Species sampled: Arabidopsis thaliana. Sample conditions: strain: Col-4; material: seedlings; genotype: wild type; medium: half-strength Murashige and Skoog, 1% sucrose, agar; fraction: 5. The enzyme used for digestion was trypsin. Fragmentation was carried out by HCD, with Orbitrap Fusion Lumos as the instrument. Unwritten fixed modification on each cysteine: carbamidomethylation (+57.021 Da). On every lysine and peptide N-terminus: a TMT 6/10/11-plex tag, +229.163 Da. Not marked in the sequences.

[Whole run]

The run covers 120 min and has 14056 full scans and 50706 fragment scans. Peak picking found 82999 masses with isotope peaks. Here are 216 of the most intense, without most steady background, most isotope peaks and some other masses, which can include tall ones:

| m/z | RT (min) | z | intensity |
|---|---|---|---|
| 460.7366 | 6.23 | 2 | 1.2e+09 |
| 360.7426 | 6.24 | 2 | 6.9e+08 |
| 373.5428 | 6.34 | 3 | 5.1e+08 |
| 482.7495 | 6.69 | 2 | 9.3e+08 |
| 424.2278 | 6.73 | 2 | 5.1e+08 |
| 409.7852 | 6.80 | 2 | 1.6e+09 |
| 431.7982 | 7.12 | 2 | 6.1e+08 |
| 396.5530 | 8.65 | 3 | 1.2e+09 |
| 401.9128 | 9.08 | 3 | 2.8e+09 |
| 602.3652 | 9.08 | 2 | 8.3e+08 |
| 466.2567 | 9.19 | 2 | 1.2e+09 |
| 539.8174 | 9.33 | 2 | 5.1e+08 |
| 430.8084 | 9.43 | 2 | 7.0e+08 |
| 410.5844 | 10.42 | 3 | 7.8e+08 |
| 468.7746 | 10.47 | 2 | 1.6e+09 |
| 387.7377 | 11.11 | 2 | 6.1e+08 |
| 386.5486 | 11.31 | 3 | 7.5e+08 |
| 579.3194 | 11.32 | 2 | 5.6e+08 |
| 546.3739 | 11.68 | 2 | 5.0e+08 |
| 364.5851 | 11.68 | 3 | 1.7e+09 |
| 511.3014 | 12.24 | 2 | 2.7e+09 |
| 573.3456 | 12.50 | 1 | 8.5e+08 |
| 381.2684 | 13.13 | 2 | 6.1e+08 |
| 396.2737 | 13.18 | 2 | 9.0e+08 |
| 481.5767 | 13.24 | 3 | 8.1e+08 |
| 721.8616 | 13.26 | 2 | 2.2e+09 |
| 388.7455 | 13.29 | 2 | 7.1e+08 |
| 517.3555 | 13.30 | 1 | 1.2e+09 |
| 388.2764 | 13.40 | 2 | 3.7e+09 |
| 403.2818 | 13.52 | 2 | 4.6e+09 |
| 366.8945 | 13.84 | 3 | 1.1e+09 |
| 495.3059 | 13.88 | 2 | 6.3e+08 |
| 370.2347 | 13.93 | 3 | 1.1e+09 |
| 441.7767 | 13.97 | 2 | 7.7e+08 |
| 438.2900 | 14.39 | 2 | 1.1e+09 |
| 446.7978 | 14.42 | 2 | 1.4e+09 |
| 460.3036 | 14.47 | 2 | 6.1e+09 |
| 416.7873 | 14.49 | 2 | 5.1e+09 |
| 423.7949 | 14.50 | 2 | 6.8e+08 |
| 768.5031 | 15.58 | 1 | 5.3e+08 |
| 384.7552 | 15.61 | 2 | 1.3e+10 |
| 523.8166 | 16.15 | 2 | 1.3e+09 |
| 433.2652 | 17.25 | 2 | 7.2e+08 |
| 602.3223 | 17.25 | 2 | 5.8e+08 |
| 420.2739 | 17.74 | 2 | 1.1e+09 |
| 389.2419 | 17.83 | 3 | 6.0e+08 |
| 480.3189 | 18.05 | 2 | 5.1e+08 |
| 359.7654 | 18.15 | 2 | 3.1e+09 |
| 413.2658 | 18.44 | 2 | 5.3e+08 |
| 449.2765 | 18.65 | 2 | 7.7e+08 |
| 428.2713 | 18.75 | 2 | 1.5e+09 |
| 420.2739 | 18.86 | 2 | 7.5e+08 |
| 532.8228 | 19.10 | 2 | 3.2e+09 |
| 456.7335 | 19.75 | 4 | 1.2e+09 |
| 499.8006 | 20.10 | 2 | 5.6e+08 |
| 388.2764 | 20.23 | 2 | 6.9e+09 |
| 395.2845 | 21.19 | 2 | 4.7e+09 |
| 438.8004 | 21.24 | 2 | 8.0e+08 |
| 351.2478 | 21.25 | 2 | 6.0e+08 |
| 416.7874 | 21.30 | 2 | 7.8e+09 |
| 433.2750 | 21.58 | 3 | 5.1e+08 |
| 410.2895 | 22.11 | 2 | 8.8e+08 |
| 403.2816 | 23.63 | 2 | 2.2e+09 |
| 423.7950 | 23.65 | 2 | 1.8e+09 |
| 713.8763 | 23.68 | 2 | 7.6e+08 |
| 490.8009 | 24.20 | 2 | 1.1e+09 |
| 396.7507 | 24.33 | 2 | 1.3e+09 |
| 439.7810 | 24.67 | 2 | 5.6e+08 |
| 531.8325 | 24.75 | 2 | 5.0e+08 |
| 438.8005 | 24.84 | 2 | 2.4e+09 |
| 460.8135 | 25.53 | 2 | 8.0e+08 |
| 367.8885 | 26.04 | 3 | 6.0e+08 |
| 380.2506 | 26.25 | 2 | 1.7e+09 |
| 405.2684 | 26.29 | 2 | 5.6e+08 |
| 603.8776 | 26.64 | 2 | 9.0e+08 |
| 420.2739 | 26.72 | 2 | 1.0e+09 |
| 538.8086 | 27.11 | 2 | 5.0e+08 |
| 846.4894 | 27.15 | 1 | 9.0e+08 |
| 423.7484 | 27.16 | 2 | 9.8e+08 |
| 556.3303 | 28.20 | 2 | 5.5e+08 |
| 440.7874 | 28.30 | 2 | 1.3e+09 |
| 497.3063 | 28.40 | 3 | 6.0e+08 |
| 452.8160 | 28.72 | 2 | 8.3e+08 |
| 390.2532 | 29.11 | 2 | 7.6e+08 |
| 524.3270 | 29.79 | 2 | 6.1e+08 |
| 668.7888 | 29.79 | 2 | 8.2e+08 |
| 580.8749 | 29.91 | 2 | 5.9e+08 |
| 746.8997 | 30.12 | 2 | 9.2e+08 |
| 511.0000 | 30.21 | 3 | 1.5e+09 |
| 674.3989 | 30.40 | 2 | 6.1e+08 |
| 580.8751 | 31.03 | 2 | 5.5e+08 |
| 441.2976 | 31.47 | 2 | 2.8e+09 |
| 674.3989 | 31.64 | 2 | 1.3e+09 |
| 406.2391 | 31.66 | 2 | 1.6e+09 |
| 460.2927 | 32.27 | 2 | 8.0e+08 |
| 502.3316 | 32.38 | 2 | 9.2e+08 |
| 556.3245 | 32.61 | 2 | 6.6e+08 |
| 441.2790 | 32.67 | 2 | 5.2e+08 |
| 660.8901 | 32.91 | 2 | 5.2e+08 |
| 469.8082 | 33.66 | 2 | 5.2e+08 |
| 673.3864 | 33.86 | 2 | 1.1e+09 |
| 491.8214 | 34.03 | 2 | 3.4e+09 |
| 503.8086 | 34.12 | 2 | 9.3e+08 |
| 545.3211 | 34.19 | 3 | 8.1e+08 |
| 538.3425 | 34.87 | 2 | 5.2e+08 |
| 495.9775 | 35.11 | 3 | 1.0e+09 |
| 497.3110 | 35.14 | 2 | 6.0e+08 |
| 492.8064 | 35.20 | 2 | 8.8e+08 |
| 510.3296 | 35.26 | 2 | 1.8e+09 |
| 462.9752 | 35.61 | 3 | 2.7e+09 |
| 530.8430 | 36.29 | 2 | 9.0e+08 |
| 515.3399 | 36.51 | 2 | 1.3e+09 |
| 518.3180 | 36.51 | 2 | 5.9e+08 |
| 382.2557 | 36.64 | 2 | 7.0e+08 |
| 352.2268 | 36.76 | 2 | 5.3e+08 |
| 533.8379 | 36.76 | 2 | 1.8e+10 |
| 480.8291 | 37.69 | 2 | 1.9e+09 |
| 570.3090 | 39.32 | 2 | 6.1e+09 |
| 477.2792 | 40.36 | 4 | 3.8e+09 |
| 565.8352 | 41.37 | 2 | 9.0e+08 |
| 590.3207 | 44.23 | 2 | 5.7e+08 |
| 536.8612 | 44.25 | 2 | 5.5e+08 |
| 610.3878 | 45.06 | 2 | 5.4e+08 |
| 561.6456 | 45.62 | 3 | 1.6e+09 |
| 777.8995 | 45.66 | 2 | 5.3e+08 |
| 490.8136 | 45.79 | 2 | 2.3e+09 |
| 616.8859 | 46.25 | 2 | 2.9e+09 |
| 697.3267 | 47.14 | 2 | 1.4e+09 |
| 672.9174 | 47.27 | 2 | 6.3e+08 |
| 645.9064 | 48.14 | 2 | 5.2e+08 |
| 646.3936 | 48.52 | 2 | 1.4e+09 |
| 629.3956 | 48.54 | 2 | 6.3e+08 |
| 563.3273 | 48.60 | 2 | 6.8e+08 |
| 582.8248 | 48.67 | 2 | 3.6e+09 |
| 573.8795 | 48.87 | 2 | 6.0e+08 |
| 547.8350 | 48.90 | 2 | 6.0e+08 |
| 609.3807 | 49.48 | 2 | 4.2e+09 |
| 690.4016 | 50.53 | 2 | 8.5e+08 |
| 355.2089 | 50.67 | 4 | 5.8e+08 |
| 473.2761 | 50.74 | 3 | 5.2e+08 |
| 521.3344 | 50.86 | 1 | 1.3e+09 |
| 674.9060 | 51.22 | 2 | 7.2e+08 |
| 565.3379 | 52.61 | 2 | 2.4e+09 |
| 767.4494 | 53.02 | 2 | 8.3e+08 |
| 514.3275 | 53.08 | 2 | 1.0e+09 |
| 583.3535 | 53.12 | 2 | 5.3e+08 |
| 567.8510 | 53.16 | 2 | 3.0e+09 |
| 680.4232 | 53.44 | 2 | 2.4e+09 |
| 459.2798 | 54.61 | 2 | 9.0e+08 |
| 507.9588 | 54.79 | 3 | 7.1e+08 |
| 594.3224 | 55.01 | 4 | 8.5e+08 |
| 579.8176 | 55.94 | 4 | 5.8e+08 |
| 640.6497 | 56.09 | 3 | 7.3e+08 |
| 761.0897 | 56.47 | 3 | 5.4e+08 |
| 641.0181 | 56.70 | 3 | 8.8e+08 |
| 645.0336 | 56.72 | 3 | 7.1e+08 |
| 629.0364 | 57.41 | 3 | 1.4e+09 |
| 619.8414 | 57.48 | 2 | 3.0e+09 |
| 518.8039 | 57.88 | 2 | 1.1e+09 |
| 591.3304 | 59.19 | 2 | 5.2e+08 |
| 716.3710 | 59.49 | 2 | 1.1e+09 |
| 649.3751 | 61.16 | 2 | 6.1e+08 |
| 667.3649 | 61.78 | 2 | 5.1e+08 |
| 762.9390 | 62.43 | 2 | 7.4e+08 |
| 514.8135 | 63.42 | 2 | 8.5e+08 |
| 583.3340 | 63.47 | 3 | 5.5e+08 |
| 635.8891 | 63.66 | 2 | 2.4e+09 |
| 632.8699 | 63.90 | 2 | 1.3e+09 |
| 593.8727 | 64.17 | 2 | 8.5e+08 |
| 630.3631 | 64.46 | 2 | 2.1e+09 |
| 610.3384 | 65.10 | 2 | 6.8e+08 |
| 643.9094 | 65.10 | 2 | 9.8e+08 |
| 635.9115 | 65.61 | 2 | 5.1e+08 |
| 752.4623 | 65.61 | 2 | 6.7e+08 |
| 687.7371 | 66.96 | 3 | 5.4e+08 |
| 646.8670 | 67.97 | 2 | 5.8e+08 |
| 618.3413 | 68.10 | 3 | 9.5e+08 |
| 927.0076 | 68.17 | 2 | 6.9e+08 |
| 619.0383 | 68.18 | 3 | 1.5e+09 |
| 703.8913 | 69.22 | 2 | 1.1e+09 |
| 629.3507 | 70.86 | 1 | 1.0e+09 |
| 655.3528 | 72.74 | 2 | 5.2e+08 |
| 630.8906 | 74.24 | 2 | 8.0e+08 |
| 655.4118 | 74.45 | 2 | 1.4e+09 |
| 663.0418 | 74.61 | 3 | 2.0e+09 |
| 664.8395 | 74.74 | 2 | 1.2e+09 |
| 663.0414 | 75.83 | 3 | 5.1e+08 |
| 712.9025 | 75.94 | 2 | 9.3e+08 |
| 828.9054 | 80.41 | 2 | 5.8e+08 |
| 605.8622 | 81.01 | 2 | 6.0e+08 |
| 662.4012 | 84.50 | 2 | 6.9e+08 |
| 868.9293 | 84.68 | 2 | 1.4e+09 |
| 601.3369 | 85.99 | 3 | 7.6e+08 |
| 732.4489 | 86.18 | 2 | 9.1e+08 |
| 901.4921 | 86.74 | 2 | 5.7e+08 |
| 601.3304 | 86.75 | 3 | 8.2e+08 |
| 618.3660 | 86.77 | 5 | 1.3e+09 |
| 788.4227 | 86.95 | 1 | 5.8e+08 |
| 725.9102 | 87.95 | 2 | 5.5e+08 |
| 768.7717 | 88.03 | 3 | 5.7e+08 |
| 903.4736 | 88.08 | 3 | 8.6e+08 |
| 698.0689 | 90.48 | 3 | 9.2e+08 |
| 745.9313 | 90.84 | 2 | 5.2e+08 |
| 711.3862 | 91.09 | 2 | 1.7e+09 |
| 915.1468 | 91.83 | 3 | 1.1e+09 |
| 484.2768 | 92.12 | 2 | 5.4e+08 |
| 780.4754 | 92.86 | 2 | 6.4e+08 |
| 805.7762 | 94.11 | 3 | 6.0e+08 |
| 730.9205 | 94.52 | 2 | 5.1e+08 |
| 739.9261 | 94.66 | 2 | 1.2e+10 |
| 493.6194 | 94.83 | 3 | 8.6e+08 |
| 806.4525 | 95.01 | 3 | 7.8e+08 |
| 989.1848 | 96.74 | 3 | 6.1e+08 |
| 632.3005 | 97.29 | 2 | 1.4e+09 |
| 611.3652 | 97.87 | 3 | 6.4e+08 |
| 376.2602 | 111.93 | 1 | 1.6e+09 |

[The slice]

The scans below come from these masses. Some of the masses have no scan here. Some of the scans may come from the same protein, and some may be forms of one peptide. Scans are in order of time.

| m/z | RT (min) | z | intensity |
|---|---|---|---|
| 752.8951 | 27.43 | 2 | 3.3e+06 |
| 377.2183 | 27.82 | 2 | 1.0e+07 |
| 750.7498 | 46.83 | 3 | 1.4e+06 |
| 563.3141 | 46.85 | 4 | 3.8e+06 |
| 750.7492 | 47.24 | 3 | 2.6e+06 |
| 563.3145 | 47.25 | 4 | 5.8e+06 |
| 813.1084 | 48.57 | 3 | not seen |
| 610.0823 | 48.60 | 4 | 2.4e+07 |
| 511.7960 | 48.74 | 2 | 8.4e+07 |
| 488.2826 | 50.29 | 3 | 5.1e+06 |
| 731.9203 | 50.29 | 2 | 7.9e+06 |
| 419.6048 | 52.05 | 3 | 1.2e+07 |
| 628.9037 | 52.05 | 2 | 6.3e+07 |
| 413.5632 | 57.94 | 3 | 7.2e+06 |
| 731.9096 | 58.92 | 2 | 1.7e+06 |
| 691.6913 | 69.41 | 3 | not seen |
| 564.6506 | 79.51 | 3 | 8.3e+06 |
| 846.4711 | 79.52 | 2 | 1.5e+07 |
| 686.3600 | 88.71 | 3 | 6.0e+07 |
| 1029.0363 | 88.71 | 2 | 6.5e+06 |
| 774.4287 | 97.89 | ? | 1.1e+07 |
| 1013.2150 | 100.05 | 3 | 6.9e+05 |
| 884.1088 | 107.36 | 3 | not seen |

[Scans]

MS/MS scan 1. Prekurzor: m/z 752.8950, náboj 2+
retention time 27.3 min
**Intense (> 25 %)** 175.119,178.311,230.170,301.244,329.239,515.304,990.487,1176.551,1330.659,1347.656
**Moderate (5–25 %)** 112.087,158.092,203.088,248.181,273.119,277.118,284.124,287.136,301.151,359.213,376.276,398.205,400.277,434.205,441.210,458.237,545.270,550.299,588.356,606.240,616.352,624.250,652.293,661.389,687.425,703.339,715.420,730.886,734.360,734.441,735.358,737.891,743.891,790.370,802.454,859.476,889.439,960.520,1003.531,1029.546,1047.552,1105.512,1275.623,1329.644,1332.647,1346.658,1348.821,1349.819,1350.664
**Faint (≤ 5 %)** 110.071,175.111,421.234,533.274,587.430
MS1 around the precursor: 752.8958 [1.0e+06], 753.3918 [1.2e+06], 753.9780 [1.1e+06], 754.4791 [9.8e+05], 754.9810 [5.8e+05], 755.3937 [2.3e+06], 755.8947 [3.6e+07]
Proposed peptide: VADTVSGTSPADR
Reliability: firm, 99%
Source protein: Oleoyl-acyl carrier protein thioesterase 2, chloroplastic (FATA2, Q9SV64)
Explained peaks:
| m/z | ion |
|---|---|
| 112.087 | immonium R-NH3 |
| 158.092 | y1-NH3 |
| 175.119 | y1 |
| 230.170 | whole tag |
| 273.119 | y2-NH3 |
| 284.124 | int PAD |
| 301.244 | a1 |
| 329.239 | b1 |
| 400.277 | b2 |
| 441.210 | y4-NH3 |
| 458.237 | y4 |
| 515.304 | b3 |
| 545.270 | y5 |
| 588.356 | a4 |
| 616.352 | b4 |
| 687.425 | a5 |
| 703.339 | y7 |
| 715.420 | b5 |
| 743.891 | precursor-H2O^2 |
| 790.370 | y8 |
| 802.454 | b6 |
| 859.476 | b7 |
| 889.439 | y9 |
| 960.520 | b8 |
| 990.487 | y10 |
| 1029.546 | b9-H2O |
| 1047.552 | b9 |
| 1105.512 | y11 |
| 1176.551 | y12 |

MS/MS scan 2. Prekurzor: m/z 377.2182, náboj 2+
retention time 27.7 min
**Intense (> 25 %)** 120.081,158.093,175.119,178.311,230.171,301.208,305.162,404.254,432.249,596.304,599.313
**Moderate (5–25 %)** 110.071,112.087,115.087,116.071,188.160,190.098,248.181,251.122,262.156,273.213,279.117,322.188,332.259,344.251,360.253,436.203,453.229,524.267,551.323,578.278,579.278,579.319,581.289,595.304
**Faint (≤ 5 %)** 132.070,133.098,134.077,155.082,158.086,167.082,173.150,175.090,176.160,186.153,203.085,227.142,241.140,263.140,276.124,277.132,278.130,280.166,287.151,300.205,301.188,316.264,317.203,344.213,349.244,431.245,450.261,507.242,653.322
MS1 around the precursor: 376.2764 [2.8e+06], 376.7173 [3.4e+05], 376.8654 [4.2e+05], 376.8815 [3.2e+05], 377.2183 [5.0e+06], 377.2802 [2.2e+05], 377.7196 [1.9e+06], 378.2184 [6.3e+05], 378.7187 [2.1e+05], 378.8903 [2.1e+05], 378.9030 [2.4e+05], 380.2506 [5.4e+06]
Proposed peptide: no confident match

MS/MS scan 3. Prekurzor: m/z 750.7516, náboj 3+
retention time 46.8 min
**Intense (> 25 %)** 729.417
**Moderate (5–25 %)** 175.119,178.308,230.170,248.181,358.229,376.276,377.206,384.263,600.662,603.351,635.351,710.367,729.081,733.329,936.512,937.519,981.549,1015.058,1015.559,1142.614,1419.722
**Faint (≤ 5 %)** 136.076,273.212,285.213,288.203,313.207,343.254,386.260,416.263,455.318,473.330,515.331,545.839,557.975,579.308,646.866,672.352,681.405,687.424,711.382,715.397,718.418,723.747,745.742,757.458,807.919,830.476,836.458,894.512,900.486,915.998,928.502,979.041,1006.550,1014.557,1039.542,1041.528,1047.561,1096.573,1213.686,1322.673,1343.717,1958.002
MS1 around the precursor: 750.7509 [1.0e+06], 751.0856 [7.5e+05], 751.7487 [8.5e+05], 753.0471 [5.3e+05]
Proposed peptide: M[+15.9949]PKPPEDSHLEQIVR
Reliability: firm, 99%
Source protein: Acetolactate synthase, chloroplastic (ALS, P17597)
Explained peaks:
| m/z | ion |
|---|---|
| 175.119 | y1 |
| 230.170 | whole tag |
| 377.206 | b1 |
| 416.263 | b3^2 |
| 515.331 | y4 |
| 635.351 | b7^2 |
| 710.367 | y12^2 |
| 729.417 | precursor-CH4SO^3 |
| 757.458 | y6 |
| 894.512 | y7 |
| 937.519 | y14^2 |
| 981.549 | y8 |
| 1096.573 | y9 |
| 1322.673 | y11 |
| 1419.722 | y12 |

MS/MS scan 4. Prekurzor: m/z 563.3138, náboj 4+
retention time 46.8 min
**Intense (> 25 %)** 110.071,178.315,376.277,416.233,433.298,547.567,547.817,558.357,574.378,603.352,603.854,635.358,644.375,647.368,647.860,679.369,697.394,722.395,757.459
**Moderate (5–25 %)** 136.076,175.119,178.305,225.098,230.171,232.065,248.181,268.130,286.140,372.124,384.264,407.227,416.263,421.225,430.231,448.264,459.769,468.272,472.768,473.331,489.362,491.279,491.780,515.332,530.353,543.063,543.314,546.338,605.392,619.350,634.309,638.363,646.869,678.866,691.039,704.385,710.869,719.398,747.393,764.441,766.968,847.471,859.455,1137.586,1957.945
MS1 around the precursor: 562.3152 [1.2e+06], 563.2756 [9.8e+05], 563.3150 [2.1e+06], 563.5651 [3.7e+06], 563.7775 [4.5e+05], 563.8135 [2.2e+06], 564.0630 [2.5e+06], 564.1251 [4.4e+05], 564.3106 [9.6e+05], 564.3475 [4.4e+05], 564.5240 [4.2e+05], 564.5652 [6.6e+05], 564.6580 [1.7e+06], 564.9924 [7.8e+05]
Same neutral mass as scan 3, in a different charge state and at about the same time. The peaks in common include that scan's b3^2, y1, y4 and y6.
Proposed peptide: M[+15.9949]PKPPEDSHLEQIVR
Reliability: firm, 99%
Source protein: Acetolactate synthase, chloroplastic (ALS, P17597)
Explained peaks:
| m/z | ion |
|---|---|
| 110.071 | immonium H |
| 175.119 | y1 |
| 230.171 | whole tag |
| 416.263 | b3^2 |
| 491.279 | y8^2 |
| 491.780 | y8^2+i |
| 515.332 | y4 |
| 644.375 | y5 |
| 678.866 | b8^2 |
| 747.393 | b9^2 |
| 757.459 | y6 |
| 859.455 | b11-H2O^2 |

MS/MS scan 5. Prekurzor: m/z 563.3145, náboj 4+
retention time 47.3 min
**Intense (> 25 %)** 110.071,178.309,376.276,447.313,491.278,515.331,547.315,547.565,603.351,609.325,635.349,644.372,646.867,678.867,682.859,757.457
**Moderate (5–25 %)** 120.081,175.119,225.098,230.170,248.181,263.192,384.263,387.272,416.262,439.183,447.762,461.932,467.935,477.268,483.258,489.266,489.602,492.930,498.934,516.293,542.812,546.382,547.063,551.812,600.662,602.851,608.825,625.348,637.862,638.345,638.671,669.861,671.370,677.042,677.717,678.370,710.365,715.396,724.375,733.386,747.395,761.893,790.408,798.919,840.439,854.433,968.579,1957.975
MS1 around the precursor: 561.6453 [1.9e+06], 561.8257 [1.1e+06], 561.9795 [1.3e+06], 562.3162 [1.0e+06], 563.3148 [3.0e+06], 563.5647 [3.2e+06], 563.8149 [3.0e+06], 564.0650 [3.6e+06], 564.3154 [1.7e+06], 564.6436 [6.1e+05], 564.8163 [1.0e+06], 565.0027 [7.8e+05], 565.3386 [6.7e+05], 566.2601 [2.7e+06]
Same precursor as scan 4. Recurring here: scan 4's b3^2, b8^2, b9^2, y1, y4, y5, y6 and y8^2.
Proposed peptide: M[+15.9949]PKPPEDSHLEQIVR
Reliability: firm, 99%
Source protein: Acetolactate synthase, chloroplastic (ALS, P17597)
Explained peaks:
| m/z | ion |
|---|---|
| 110.071 | immonium H |
| 175.119 | y1 |
| 230.170 | whole tag |
| 387.272 | y3 |
| 416.262 | b3^2 |
| 439.183 | int PPED |
| 447.762 | y7^2 |
| 491.278 | y8^2 |
| 515.331 | y4 |
| 547.315 | precursor-CH4SO^4 |
| 547.565 | precursor-CH4SO^4+i |
| 625.348 | y14^3 |
| 635.349 | b7^2 |
| 644.372 | y5 |
| 669.861 | b8-H2O^2 |
| 678.867 | b8^2 |
| 710.365 | y12^2 |
| 747.395 | b9^2 |
| 757.457 | y6 |

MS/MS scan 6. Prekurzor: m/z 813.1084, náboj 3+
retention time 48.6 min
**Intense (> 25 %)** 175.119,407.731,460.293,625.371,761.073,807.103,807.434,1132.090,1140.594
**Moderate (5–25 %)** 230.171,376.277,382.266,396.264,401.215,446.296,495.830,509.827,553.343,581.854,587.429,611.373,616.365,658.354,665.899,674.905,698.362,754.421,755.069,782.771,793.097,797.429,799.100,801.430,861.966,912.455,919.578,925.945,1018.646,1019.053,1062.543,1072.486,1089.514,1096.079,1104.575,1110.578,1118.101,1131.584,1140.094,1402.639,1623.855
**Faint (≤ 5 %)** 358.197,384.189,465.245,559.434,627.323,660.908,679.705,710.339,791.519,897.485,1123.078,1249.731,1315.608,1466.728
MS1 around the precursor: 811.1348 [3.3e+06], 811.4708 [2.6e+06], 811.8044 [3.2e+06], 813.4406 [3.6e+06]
Proposed peptide: KGFQVSGSVCDVASRPER
Reliability: firm, 99%
Source protein: Tropinone reductase homolog At2g29340 (At2g29340, F4IKM1)
Explained peaks:
| m/z | ion |
|---|---|
| 175.119 | y1 |
| 230.171 | whole tag |
| 358.197 | y6^2 |
| 384.189 | y3-NH3 |
| 396.264 | b3^2 |
| 401.215 | y3 |
| 407.731 | y7^2 |
| 460.293 | b4^2 |
| 465.245 | y8^2 |
| 509.827 | b5^2 |
| 553.343 | b6^2 |
| 559.434 | a1 |
| 581.854 | b7^2 |
| 587.429 | b1 |
| 616.365 | b8-H2O^2 |
| 625.371 | b8^2 |
| 627.323 | y5-NH3 |
| 665.899 | b9-H2O^2 |
| 674.905 | b9^2 |
| 698.362 | y6-NH3 |
| 710.339 | y13^2 |
| 791.519 | b3 |
| 797.429 | y7-NH3 |
| 807.103 | precursor-H2O^3 |
| 807.434 | precursor-NH3^3 |
| 861.966 | b12^2 |
| 897.485 | b13^2 |
| 912.455 | y8-NH3 |
| 919.578 | b4 |
| 925.945 | y17^2 |
| 1018.646 | b5 |
| 1019.053 | b15^2 |
| 1072.486 | y9-NH3 |
| 1089.514 | y9 |
| 1249.731 | b8 |
| 1315.608 | y12-NH3 |
| 1402.639 | y13-NH3 |
| 1623.855 | b11 |

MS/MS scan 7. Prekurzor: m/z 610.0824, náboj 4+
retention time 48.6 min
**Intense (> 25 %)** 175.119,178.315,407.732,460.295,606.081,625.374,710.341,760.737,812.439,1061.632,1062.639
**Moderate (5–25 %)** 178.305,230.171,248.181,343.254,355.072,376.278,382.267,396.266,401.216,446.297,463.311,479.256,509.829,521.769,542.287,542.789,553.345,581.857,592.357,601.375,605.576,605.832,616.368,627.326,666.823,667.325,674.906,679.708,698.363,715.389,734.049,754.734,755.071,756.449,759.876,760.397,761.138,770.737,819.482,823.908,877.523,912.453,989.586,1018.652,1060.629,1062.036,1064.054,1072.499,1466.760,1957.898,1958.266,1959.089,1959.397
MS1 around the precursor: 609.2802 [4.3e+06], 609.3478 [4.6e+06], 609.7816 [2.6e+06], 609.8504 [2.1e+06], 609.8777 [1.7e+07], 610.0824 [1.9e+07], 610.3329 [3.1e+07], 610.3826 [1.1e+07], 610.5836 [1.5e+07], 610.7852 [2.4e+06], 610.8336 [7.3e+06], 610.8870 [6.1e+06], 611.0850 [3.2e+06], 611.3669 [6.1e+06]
Same neutral mass as scan 6, in a different charge state and at about the same time. The peaks in common include scan 6's b6^2, b7^2, b8^2, b9^2, y1, y3, y7^2 and y13^2.
Proposed peptide: KGFQVSGSVCDVASRPER
Reliability: firm, 99%
Source protein: Tropinone reductase homolog At2g29340 (At2g29340, F4IKM1)
Explained peaks:
| m/z | ion |
|---|---|
| 175.119 | y1 |
| 230.171 | whole tag |
| 396.266 | b3^2 |
| 401.216 | y3 |
| 407.732 | y7^2 |
| 460.295 | b4^2 |
| 509.829 | b5^2 |
| 553.345 | b6^2 |
| 581.857 | b7^2 |
| 605.576 | precursor-H2O^4 |
| 605.832 | precursor-NH3^4 |
| 606.081 | precursor-NH3^4+i |
| 616.368 | b8-H2O^2 |
| 625.374 | b8^2 |
| 627.326 | y5-NH3 |
| 666.823 | y12^2 |
| 667.325 | y12^2+i |
| 674.906 | b9^2 |
| 679.708 | b15^3 |
| 698.363 | y6-NH3 |
| 710.341 | y13^2 |
| 715.389 | y6 |
| 755.071 | b17^3 |
| 759.876 | y14^2 |
| 812.439 | b11^2 |
| 823.908 | y15^2 |
| 912.453 | y8-NH3 |
| 1018.652 | b5 |
| 1072.499 | y9-NH3 |

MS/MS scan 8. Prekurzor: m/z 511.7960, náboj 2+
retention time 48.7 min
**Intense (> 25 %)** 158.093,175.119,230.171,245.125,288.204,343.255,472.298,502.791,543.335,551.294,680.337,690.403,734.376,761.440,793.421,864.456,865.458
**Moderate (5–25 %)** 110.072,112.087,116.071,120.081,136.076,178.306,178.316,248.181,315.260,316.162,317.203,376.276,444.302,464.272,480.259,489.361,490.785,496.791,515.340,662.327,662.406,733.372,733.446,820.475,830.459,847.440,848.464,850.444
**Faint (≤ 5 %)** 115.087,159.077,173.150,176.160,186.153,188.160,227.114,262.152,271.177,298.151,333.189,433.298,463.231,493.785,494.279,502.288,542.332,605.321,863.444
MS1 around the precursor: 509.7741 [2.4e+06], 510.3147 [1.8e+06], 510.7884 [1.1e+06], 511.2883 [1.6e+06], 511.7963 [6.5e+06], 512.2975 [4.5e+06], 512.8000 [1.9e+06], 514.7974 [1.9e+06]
Proposed peptide: LEAFASR
Reliability: firm, 99%
Source protein: Acetolactate synthase, chloroplastic (ALS, P17597) (or a close relative)
Explained peaks:
| m/z | ion |
|---|---|
| 112.087 | immonium R-NH3 |
| 120.081 | immonium F |
| 158.093 | y1-NH3 |
| 159.077 | int AS |
| 175.119 | y1 |
| 230.171 | whole tag |
| 245.125 | y2-NH3 |
| 262.152 | y2 |
| 315.260 | a1 |
| 316.162 | y3-NH3 |
| 333.189 | y3 |
| 343.255 | b1 |
| 444.302 | a2 |
| 463.231 | y4-NH3 |
| 472.298 | b2 |
| 480.259 | y4 |
| 502.791 | precursor-H2O^2 |
| 515.340 | a3 |
| 543.335 | b3 |
| 551.294 | y5 |
| 662.327 | y6-H2O |
| 662.406 | a4 |
| 680.337 | y6 |
| 690.403 | b4 |
| 733.446 | a5 |
| 761.440 | b5 |
| 830.459 | b6-H2O |

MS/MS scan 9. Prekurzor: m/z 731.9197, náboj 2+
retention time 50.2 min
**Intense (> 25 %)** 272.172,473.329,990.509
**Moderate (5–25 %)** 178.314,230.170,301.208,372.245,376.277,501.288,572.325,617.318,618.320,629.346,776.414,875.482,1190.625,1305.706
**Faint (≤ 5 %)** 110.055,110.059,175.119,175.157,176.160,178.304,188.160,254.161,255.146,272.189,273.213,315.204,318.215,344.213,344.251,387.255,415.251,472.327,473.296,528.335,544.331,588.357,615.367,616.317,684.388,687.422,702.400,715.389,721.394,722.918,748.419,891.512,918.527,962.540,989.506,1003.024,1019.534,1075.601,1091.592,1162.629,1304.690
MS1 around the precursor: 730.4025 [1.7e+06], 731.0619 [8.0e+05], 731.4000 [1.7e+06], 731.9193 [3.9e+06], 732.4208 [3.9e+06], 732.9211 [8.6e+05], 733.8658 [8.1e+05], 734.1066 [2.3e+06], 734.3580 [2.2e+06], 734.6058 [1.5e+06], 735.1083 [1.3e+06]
Proposed peptide: AAEAGFVDPK
Reliability: firm, 99%
Source protein: Apyrase 2 (APY2, Q9SPM5)
Explained peaks:
| m/z | ion |
|---|---|
| 230.170 | whole tag |
| 273.213 | a1 |
| 301.208 | b1 |
| 344.251 | a2 |
| 372.245 | b2 |
| 376.277 | y1 |
| 473.296 | a3 |
| 473.329 | y2 |
| 501.288 | b3 |
| 544.331 | a4 |
| 572.325 | b4 |
| 588.357 | y3 |
| 629.346 | b5 |
| 687.422 | y4 |
| 722.918 | precursor-H2O^2 |
| 748.419 | a6 |
| 776.414 | b6 |
| 875.482 | b7 |
| 891.512 | y6 |
| 990.509 | b8 |
| 1091.592 | y8 |
| 1162.629 | y9 |

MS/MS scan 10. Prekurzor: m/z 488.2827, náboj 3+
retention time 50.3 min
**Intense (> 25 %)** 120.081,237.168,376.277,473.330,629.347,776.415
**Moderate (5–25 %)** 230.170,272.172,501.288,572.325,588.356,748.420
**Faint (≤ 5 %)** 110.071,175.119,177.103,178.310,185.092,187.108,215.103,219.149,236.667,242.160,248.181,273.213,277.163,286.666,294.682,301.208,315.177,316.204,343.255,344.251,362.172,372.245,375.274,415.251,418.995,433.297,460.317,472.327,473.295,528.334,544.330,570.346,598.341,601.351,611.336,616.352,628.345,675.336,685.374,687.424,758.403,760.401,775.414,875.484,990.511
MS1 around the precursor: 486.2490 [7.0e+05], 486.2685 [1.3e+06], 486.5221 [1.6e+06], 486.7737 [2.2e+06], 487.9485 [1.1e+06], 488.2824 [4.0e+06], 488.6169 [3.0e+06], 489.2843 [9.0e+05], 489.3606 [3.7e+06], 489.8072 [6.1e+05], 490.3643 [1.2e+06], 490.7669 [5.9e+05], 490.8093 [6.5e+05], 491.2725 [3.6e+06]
The same neutral mass as scan 9, in a different charge state and at about the same time. Shared peaks include that scan's b5, b6, b7, b8, y1, y2, y3 and y4.
Proposed peptide: AAEAGFVDPK
Reliability: firm, 99%
Source protein: Apyrase 2 (APY2, Q9SPM5)
Explained peaks:
| m/z | ion |
|---|---|
| 120.081 | immonium F |
| 187.108 | int VD-CO |
| 215.103 | int VD |
| 230.170 | whole tag |
| 237.168 | y2^2 |
| 273.213 | a1 |
| 294.682 | y3^2 |
| 301.208 | b1 |
| 344.251 | a2 |
| 362.172 | int FVD |
| 372.245 | b2 |
| 376.277 | y1 |
| 473.295 | a3 |
| 473.330 | y2 |
| 501.288 | b3 |
| 544.330 | a4 |
| 570.346 | y3-H2O |
| 572.325 | b4 |
| 588.356 | y3 |
| 601.351 | a5 |
| 611.336 | b5-H2O |
| 629.347 | b5 |
| 687.424 | y4 |
| 748.420 | a6 |
| 758.403 | b6-H2O |
| 776.415 | b6 |
| 875.484 | b7 |
| 990.511 | b8 |

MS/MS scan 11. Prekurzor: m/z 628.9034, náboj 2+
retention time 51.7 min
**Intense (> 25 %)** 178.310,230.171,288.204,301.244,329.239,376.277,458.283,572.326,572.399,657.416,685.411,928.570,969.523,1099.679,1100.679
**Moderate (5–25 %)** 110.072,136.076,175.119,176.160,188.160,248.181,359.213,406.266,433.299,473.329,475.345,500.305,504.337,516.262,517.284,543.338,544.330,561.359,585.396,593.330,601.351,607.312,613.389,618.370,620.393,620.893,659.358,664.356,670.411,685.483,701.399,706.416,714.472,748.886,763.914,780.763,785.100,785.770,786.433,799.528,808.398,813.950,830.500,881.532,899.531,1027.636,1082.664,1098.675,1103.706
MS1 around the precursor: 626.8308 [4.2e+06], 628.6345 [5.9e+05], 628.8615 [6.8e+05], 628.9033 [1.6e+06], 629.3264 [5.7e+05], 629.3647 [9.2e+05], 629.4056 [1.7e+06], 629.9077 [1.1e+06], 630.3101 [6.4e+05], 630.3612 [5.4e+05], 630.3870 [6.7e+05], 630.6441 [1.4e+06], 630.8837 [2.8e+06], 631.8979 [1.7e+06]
Proposed peptide: VENLPVK
Reliability: firm, 99%
Source protein: Acetolactate synthase, chloroplastic (ALS, P17597)
Explained peaks:
| m/z | ion |
|---|---|
| 230.171 | whole tag |
| 301.244 | a1 |
| 329.239 | b1 |
| 376.277 | y1 |
| 458.283 | b2 |
| 475.345 | y2 |
| 544.330 | a3 |
| 572.326 | b3 |
| 572.399 | y3 |
| 620.393 | precursor-NH3^2 |
| 620.893 | precursor-NH3^2+i |
| 657.416 | a4 |
| 685.411 | b4 |
| 685.483 | y4 |
| 799.528 | y5 |
| 881.532 | b6 |
| 928.570 | y6 |

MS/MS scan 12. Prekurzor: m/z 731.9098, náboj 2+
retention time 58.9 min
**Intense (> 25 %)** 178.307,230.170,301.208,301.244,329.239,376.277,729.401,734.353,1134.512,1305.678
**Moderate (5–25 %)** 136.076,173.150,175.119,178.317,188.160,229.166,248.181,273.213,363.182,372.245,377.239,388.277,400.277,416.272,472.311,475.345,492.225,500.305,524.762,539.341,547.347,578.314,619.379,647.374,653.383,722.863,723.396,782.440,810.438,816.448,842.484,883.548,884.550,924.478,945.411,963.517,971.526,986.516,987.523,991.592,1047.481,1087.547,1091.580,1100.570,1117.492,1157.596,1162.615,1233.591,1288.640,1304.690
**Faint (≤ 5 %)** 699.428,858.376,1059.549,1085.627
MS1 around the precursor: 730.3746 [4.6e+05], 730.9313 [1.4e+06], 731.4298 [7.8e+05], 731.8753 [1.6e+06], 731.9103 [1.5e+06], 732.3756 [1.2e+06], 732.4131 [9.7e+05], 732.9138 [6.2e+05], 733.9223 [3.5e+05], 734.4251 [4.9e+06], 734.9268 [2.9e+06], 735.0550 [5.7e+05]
Proposed peptide: AAQFYNYK
Reliability: firm, 99%
Source protein: Acetolactate synthase, chloroplastic (ALS, P17597)
Explained peaks:
| m/z | ion |
|---|---|
| 136.076 | immonium Y |
| 230.170 | whole tag |
| 273.213 | a1 |
| 301.208 | b1 |
| 372.245 | b2 |
| 376.277 | y1 |
| 472.311 | a3 |
| 500.305 | b3 |
| 539.341 | y2 |
| 619.379 | a4 |
| 647.374 | b4 |
| 653.383 | y3 |
| 723.396 | precursor-NH3^2 |
| 782.440 | a5 |
| 810.438 | b5 |
| 816.448 | y4 |
| 924.478 | b6 |
| 963.517 | y5 |
| 1059.549 | a7 |
| 1087.547 | b7 |
| 1091.580 | y6 |
| 1162.615 | y7 |

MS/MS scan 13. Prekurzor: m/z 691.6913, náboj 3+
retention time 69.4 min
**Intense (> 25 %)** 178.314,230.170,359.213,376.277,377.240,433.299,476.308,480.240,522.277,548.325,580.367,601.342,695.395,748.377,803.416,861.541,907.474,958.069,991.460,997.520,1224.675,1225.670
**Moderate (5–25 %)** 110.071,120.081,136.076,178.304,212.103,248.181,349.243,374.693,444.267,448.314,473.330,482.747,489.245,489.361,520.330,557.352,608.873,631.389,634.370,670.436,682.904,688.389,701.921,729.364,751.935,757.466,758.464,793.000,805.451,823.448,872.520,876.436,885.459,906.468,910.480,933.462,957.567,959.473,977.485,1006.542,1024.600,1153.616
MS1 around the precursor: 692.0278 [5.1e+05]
Proposed peptide: EELM[+15.9949]QTVSSQFDGK
Reliability: firm, 99%
Source protein: Tropinone reductase homolog At2g29340 (At2g29340, F4IKM1)
Explained peaks:
| m/z | ion |
|---|---|
| 120.081 | immonium F |
| 230.170 | whole tag |
| 359.213 | b1 |
| 376.277 | y1 |
| 433.299 | y2 |
| 548.325 | y3 |
| 601.342 | b3 |
| 695.395 | y4 |
| 748.377 | b4 |
| 823.448 | y5 |
| 876.436 | b5 |
| 910.480 | y6 |
| 959.473 | b6-H2O |
| 977.485 | b6 |
| 997.520 | y7 |
Probable second peptide in the scan: APSEDFDLSSYNSGK/3 at m/z 692.35, with y3 520.330, y4 634.370, b5 729.364, b7 991.460

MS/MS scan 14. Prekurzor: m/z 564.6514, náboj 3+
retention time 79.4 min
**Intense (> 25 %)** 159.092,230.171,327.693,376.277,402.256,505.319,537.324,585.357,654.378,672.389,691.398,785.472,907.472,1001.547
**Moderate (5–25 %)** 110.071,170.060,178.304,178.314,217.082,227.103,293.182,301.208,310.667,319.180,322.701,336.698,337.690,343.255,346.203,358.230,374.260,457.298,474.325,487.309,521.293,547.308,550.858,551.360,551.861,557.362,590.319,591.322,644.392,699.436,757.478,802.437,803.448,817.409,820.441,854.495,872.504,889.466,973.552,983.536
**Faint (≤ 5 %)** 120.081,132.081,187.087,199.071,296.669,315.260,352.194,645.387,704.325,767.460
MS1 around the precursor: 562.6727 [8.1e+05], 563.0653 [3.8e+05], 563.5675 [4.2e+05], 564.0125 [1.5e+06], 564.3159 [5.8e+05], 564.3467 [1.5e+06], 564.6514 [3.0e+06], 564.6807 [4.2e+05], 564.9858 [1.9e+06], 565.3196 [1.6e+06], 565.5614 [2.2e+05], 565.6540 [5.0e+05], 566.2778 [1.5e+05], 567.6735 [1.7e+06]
Proposed peptide: LNQSLSEWEK
Reliability: firm, 99%
Source protein: Tropinone reductase homolog At2g29340 (At2g29340, F4IKM1) (or a close relative)
Explained peaks:
| m/z | ion |
|---|---|
| 159.092 | immonium W |
| 199.071 | int SE-H2O |
| 217.082 | int SE |
| 230.171 | whole tag |
| 315.260 | a1 |
| 337.690 | y3-NH3^2 |
| 343.255 | b1 |
| 346.203 | y3^2 |
| 376.277 | y1 |
| 457.298 | b2 |
| 487.309 | y2-H2O |
| 505.319 | y2 |
| 557.362 | a3 |
| 585.357 | b3 |
| 644.392 | a4 |
| 654.378 | b4-H2O |
| 672.389 | b4 |
| 691.398 | y3 |
| 757.478 | a5 |
| 767.460 | b5-H2O |
| 785.472 | b5 |
| 802.437 | y4-H2O |
| 820.441 | y4 |
| 854.495 | b6-H2O |
| 872.504 | b6 |
| 889.466 | y5-H2O |
| 907.472 | y5 |
| 973.552 | a7 |
| 983.536 | b7-H2O |
| 1001.547 | b7 |

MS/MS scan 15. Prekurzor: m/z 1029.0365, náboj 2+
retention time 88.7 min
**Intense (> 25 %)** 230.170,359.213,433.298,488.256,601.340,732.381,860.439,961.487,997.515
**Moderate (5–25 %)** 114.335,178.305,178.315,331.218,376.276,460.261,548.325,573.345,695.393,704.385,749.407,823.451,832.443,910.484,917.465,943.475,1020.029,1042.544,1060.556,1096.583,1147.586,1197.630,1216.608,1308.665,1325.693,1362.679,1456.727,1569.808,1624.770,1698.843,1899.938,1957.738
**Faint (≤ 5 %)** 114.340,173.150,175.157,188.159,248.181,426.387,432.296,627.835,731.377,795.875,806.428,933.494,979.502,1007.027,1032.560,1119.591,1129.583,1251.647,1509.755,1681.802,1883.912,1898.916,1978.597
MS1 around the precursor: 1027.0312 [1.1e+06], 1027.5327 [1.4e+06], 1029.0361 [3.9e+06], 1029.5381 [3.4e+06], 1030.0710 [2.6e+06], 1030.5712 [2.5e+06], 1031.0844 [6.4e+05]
Relative to scan 13, the neutral mass is about 15.99 Da lighter. The peaks in common include scan 13's b3, y1, y2, y3, y4, y5, y6 and y7. Moved by the same mass: that scan's b4 to 732.381, b5 to 860.439, b6 to 961.487.
Proposed peptide: EELMQTVSSQFDGK
Reliability: firm, 99%
Source protein: Tropinone reductase homolog At2g29340 (At2g29340, F4IKM1)
Explained peaks:
| m/z | ion |
|---|---|
| 230.170 | whole tag |
| 331.218 | a1 |
| 359.213 | b1 |
| 376.276 | y1 |
| 433.298 | y2 |
| 460.261 | a2 |
| 488.256 | b2 |
| 548.325 | y3 |
| 573.345 | a3 |
| 601.340 | b3 |
| 695.393 | y4 |
| 704.385 | a4 |
| 732.381 | b4 |
| 806.428 | y5-NH3 |
| 823.451 | y5 |
| 832.443 | a5 |
| 860.439 | b5 |
| 910.484 | y6 |
| 933.494 | a6 |
| 943.475 | b6-H2O |
| 961.487 | b6 |
| 979.502 | y7-H2O |
| 997.515 | y7 |
| 1020.029 | precursor-H2O^2 |
| 1032.560 | a7 |
| 1042.544 | b7-H2O |
| 1060.556 | b7 |
| 1096.583 | y8 |
| 1119.591 | a8 |
| 1129.583 | b8-H2O |
| 1147.586 | b8 |
| 1197.630 | y9 |
| 1216.608 | b9-H2O |
| 1308.665 | y10-NH3 |
| 1325.693 | y10 |
| 1362.679 | b10 |
| 1456.727 | y11 |
| 1509.755 | b11 |
| 1569.808 | y12 |
| 1624.770 | b12 |
| 1681.802 | b13 |

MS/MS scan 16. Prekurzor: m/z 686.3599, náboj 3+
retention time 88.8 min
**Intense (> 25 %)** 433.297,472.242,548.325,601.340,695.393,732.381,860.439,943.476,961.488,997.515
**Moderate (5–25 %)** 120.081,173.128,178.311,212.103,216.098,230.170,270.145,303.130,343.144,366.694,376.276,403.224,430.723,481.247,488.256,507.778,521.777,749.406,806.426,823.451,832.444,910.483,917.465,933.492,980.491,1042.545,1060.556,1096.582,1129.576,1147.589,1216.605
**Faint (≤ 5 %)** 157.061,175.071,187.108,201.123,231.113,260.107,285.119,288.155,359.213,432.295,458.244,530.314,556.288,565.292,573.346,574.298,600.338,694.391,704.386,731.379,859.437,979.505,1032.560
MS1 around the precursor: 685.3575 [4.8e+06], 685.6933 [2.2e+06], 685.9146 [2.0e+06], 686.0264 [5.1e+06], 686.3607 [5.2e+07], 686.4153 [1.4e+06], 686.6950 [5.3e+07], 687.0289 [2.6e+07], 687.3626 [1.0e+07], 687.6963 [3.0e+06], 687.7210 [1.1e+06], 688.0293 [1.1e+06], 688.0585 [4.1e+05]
The same neutral mass as scan 15, at another charge and at about the same time. Recurring here: that scan's y1, y2, y3, y4, y5, y6, y7 and y8.
Proposed peptide: EELMQTVSSQFDGK
Reliability: firm, 99%
Source protein: Tropinone reductase homolog At2g29340 (At2g29340, F4IKM1)
Explained peaks:
| m/z | ion |
|---|---|
| 120.081 | immonium F |
| 157.061 | int SS-H2O |
| 173.128 | int TV-CO |
| 175.071 | int SS |
| 187.108 | int VS |
| 201.123 | int TV |
| 216.098 | int SQ |
| 230.170 | whole tag |
| 260.107 | int MQ |
| 270.145 | int TVS-H2O |
| 285.119 | int SSQ-H2O |
| 288.155 | int TVS |
| 303.130 | int SSQ |
| 359.213 | b1 |
| 376.276 | y1 |
| 403.224 | y5-H2O^2 |
| 433.297 | y2 |
| 488.256 | b2 |
| 530.314 | y3-H2O |
| 548.325 | y3 |
| 573.346 | a3 |
| 601.340 | b3 |
| 695.393 | y4 |
| 704.386 | a4 |
| 732.381 | b4 |
| 806.426 | y5-NH3 |
| 823.451 | y5 |
| 832.444 | a5 |
| 860.439 | b5 |
| 910.483 | y6 |
| 933.492 | a6 |
| 943.476 | b6-H2O |
| 961.488 | b6 |
| 979.505 | y7-H2O |
| 980.491 | y7-NH3 |
| 997.515 | y7 |
| 1032.560 | a7 |
| 1042.545 | b7-H2O |
| 1060.556 | b7 |
| 1096.582 | y8 |
| 1129.576 | b8-H2O |
| 1147.589 | b8 |
| 1216.605 | b9-H2O |

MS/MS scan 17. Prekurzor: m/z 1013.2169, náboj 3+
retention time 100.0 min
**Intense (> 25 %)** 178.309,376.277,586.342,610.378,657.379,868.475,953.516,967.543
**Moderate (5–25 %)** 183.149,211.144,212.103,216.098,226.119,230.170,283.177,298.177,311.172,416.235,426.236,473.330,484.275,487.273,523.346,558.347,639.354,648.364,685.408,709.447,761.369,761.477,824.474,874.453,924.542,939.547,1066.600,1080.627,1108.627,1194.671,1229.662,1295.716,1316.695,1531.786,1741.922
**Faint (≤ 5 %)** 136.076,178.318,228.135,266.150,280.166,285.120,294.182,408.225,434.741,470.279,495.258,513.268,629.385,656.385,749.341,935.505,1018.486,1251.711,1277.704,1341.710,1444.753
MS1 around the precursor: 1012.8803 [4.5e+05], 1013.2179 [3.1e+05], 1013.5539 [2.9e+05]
Proposed peptide: AN[+0.9840]AVAPNVINTPLSQSYLEDVSFK with an M+1 precursor
Reliability: good, 90%
Source protein: Tropinone reductase homolog At2g29340 (At2g29340, F4IKM1)
Explained peaks:
| m/z | ion |
|---|---|
| 136.076 | immonium Y |
| 183.149 | int PL-CO |
| 211.144 | int PL |
| 212.103 | int PN |
| 216.098 | int NT |
| 228.135 | int IN |
| 230.170 | whole tag |
| 280.166 | int PLS-H2O |
| 298.177 | int PLS |
| 311.172 | int PNV |
| 376.277 | y1 |
| 416.235 | b2 |
| 426.236 | int INTP |
| 487.273 | b3 |
| 513.268 | int PLSQS |
| 523.346 | y2 |
| 558.347 | a4 |
| 586.342 | b4 |
| 610.378 | y3 |
| 629.385 | a5 |
| 657.379 | b5 |
| 709.447 | y4 |
| 824.474 | y5 |
| 868.475 | b7 |
| 935.505 | y6-H2O |
| 939.547 | a8 |
| 953.516 | y6 |
| 967.543 | b8 |
| 1066.600 | y7 |
| 1080.627 | b9 |
| 1194.671 | b10 |
| 1229.662 | y8 |
| 1277.704 | b11-H2O |
| 1295.716 | b11 |
| 1316.695 | y9 |
| 1444.753 | y10 |
| 1531.786 | y11 |
| 1741.922 | y13 |

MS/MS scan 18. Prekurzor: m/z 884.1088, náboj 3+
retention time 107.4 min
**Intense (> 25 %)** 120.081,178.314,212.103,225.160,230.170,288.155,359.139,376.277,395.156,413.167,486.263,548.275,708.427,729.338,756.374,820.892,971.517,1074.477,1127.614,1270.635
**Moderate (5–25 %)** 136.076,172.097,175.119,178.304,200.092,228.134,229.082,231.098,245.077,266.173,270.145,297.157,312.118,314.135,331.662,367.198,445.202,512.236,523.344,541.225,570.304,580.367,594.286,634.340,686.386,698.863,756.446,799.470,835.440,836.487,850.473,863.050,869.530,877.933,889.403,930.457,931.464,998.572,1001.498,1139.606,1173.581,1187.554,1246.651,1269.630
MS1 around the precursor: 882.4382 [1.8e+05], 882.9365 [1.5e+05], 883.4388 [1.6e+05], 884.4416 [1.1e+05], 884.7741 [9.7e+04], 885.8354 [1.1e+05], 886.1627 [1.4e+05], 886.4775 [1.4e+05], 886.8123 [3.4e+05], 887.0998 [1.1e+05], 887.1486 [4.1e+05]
Proposed peptide: AHTFLGDPAQEDEIFPNM[+15.9949]LLF
Reliability: fair, 65%
Source protein: Acetolactate synthase, chloroplastic (ALS, P17597), if the peptide is right
Explained peaks:
| m/z | ion |
|---|---|
| 120.081 | immonium F |
| 230.170 | whole tag |
| 297.157 | int PAQ |
| 359.139 | int PNM[+15.9949] |
| 486.263 | b7^2 |
| 541.225 | int PAQED |
| 570.304 | b9^2 |
| 634.340 | b10^2 |
| 686.386 | b4 |
| 698.863 | b11^2 |
| 756.374 | b12^2 |
| 799.470 | b5 |
| 820.892 | b13^2 |
| 971.517 | b7 |
| 1139.606 | b9 |

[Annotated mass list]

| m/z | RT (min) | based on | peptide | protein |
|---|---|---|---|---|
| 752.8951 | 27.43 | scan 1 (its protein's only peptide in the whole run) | VADTVSGTSPADR | FATA2 (rests on one peptide) |
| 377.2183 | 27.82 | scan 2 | unlabelled | - |
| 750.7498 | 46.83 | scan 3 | M[+15.9949]PKPPEDSHLEQIVR | ALS |
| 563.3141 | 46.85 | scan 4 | M[+15.9949]PKPPEDSHLEQIVR | ALS |
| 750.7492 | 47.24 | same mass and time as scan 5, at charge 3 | M[+15.9949]PKPPEDSHLEQIVR | ALS |
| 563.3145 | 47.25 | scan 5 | M[+15.9949]PKPPEDSHLEQIVR | ALS |
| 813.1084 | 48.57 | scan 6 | KGFQVSGSVCDVASRPER | At2g29340 |
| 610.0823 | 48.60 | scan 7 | KGFQVSGSVCDVASRPER | At2g29340 |
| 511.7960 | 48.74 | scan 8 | LEAFASR | ALS (or a close relative) |
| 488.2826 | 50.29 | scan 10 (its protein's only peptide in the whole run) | AAEAGFVDPK | APY2 (rests on one peptide) |
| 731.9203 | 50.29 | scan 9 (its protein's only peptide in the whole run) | AAEAGFVDPK | APY2 (rests on one peptide) |
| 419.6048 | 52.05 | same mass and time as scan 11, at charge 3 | VENLPVK | ALS |
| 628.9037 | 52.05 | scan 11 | VENLPVK | ALS |
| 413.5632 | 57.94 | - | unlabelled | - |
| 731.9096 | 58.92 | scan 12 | AAQFYNYK | ALS |
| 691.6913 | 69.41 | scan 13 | EELM[+15.9949]QTVSSQFDGK | At2g29340 |
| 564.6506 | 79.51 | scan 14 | LNQSLSEWEK | At2g29340 (or a close relative) |
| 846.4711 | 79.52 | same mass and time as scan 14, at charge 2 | LNQSLSEWEK | At2g29340 (or a close relative) |
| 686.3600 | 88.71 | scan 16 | EELMQTVSSQFDGK | At2g29340 |
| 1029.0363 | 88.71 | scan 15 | EELMQTVSSQFDGK | At2g29340 |
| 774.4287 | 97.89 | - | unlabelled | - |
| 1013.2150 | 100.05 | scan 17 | AN[+0.9840]AVAPNVINTPLSQSYLEDVSFK with an M+1 precursor | At2g29340 |
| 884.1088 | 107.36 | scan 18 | AHTFLGDPAQEDEIFPNM[+15.9949]LLF (uncertain) | ALS, if the peptide is right |

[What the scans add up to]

- Scans 3, 4, 5, 8, 11 and 12: 4 peptides of Acetolactate synthase, chloroplastic (ALS, P17597). These scans cover residues 280-294, 382-388, 492-499 and 553-559 of its 670 residues. 1 of the peptides could also come from a close relative. Scan 18 may belong here too.
- Scans 6, 7, 13, 14, 15, 16 and 17: 4 peptides of Tropinone reductase homolog At2g29340 (At2g29340, F4IKM1). These scans cover residues 46-87 and 184-207 of its 307 residues. 1 of the peptides could also come from a close relative.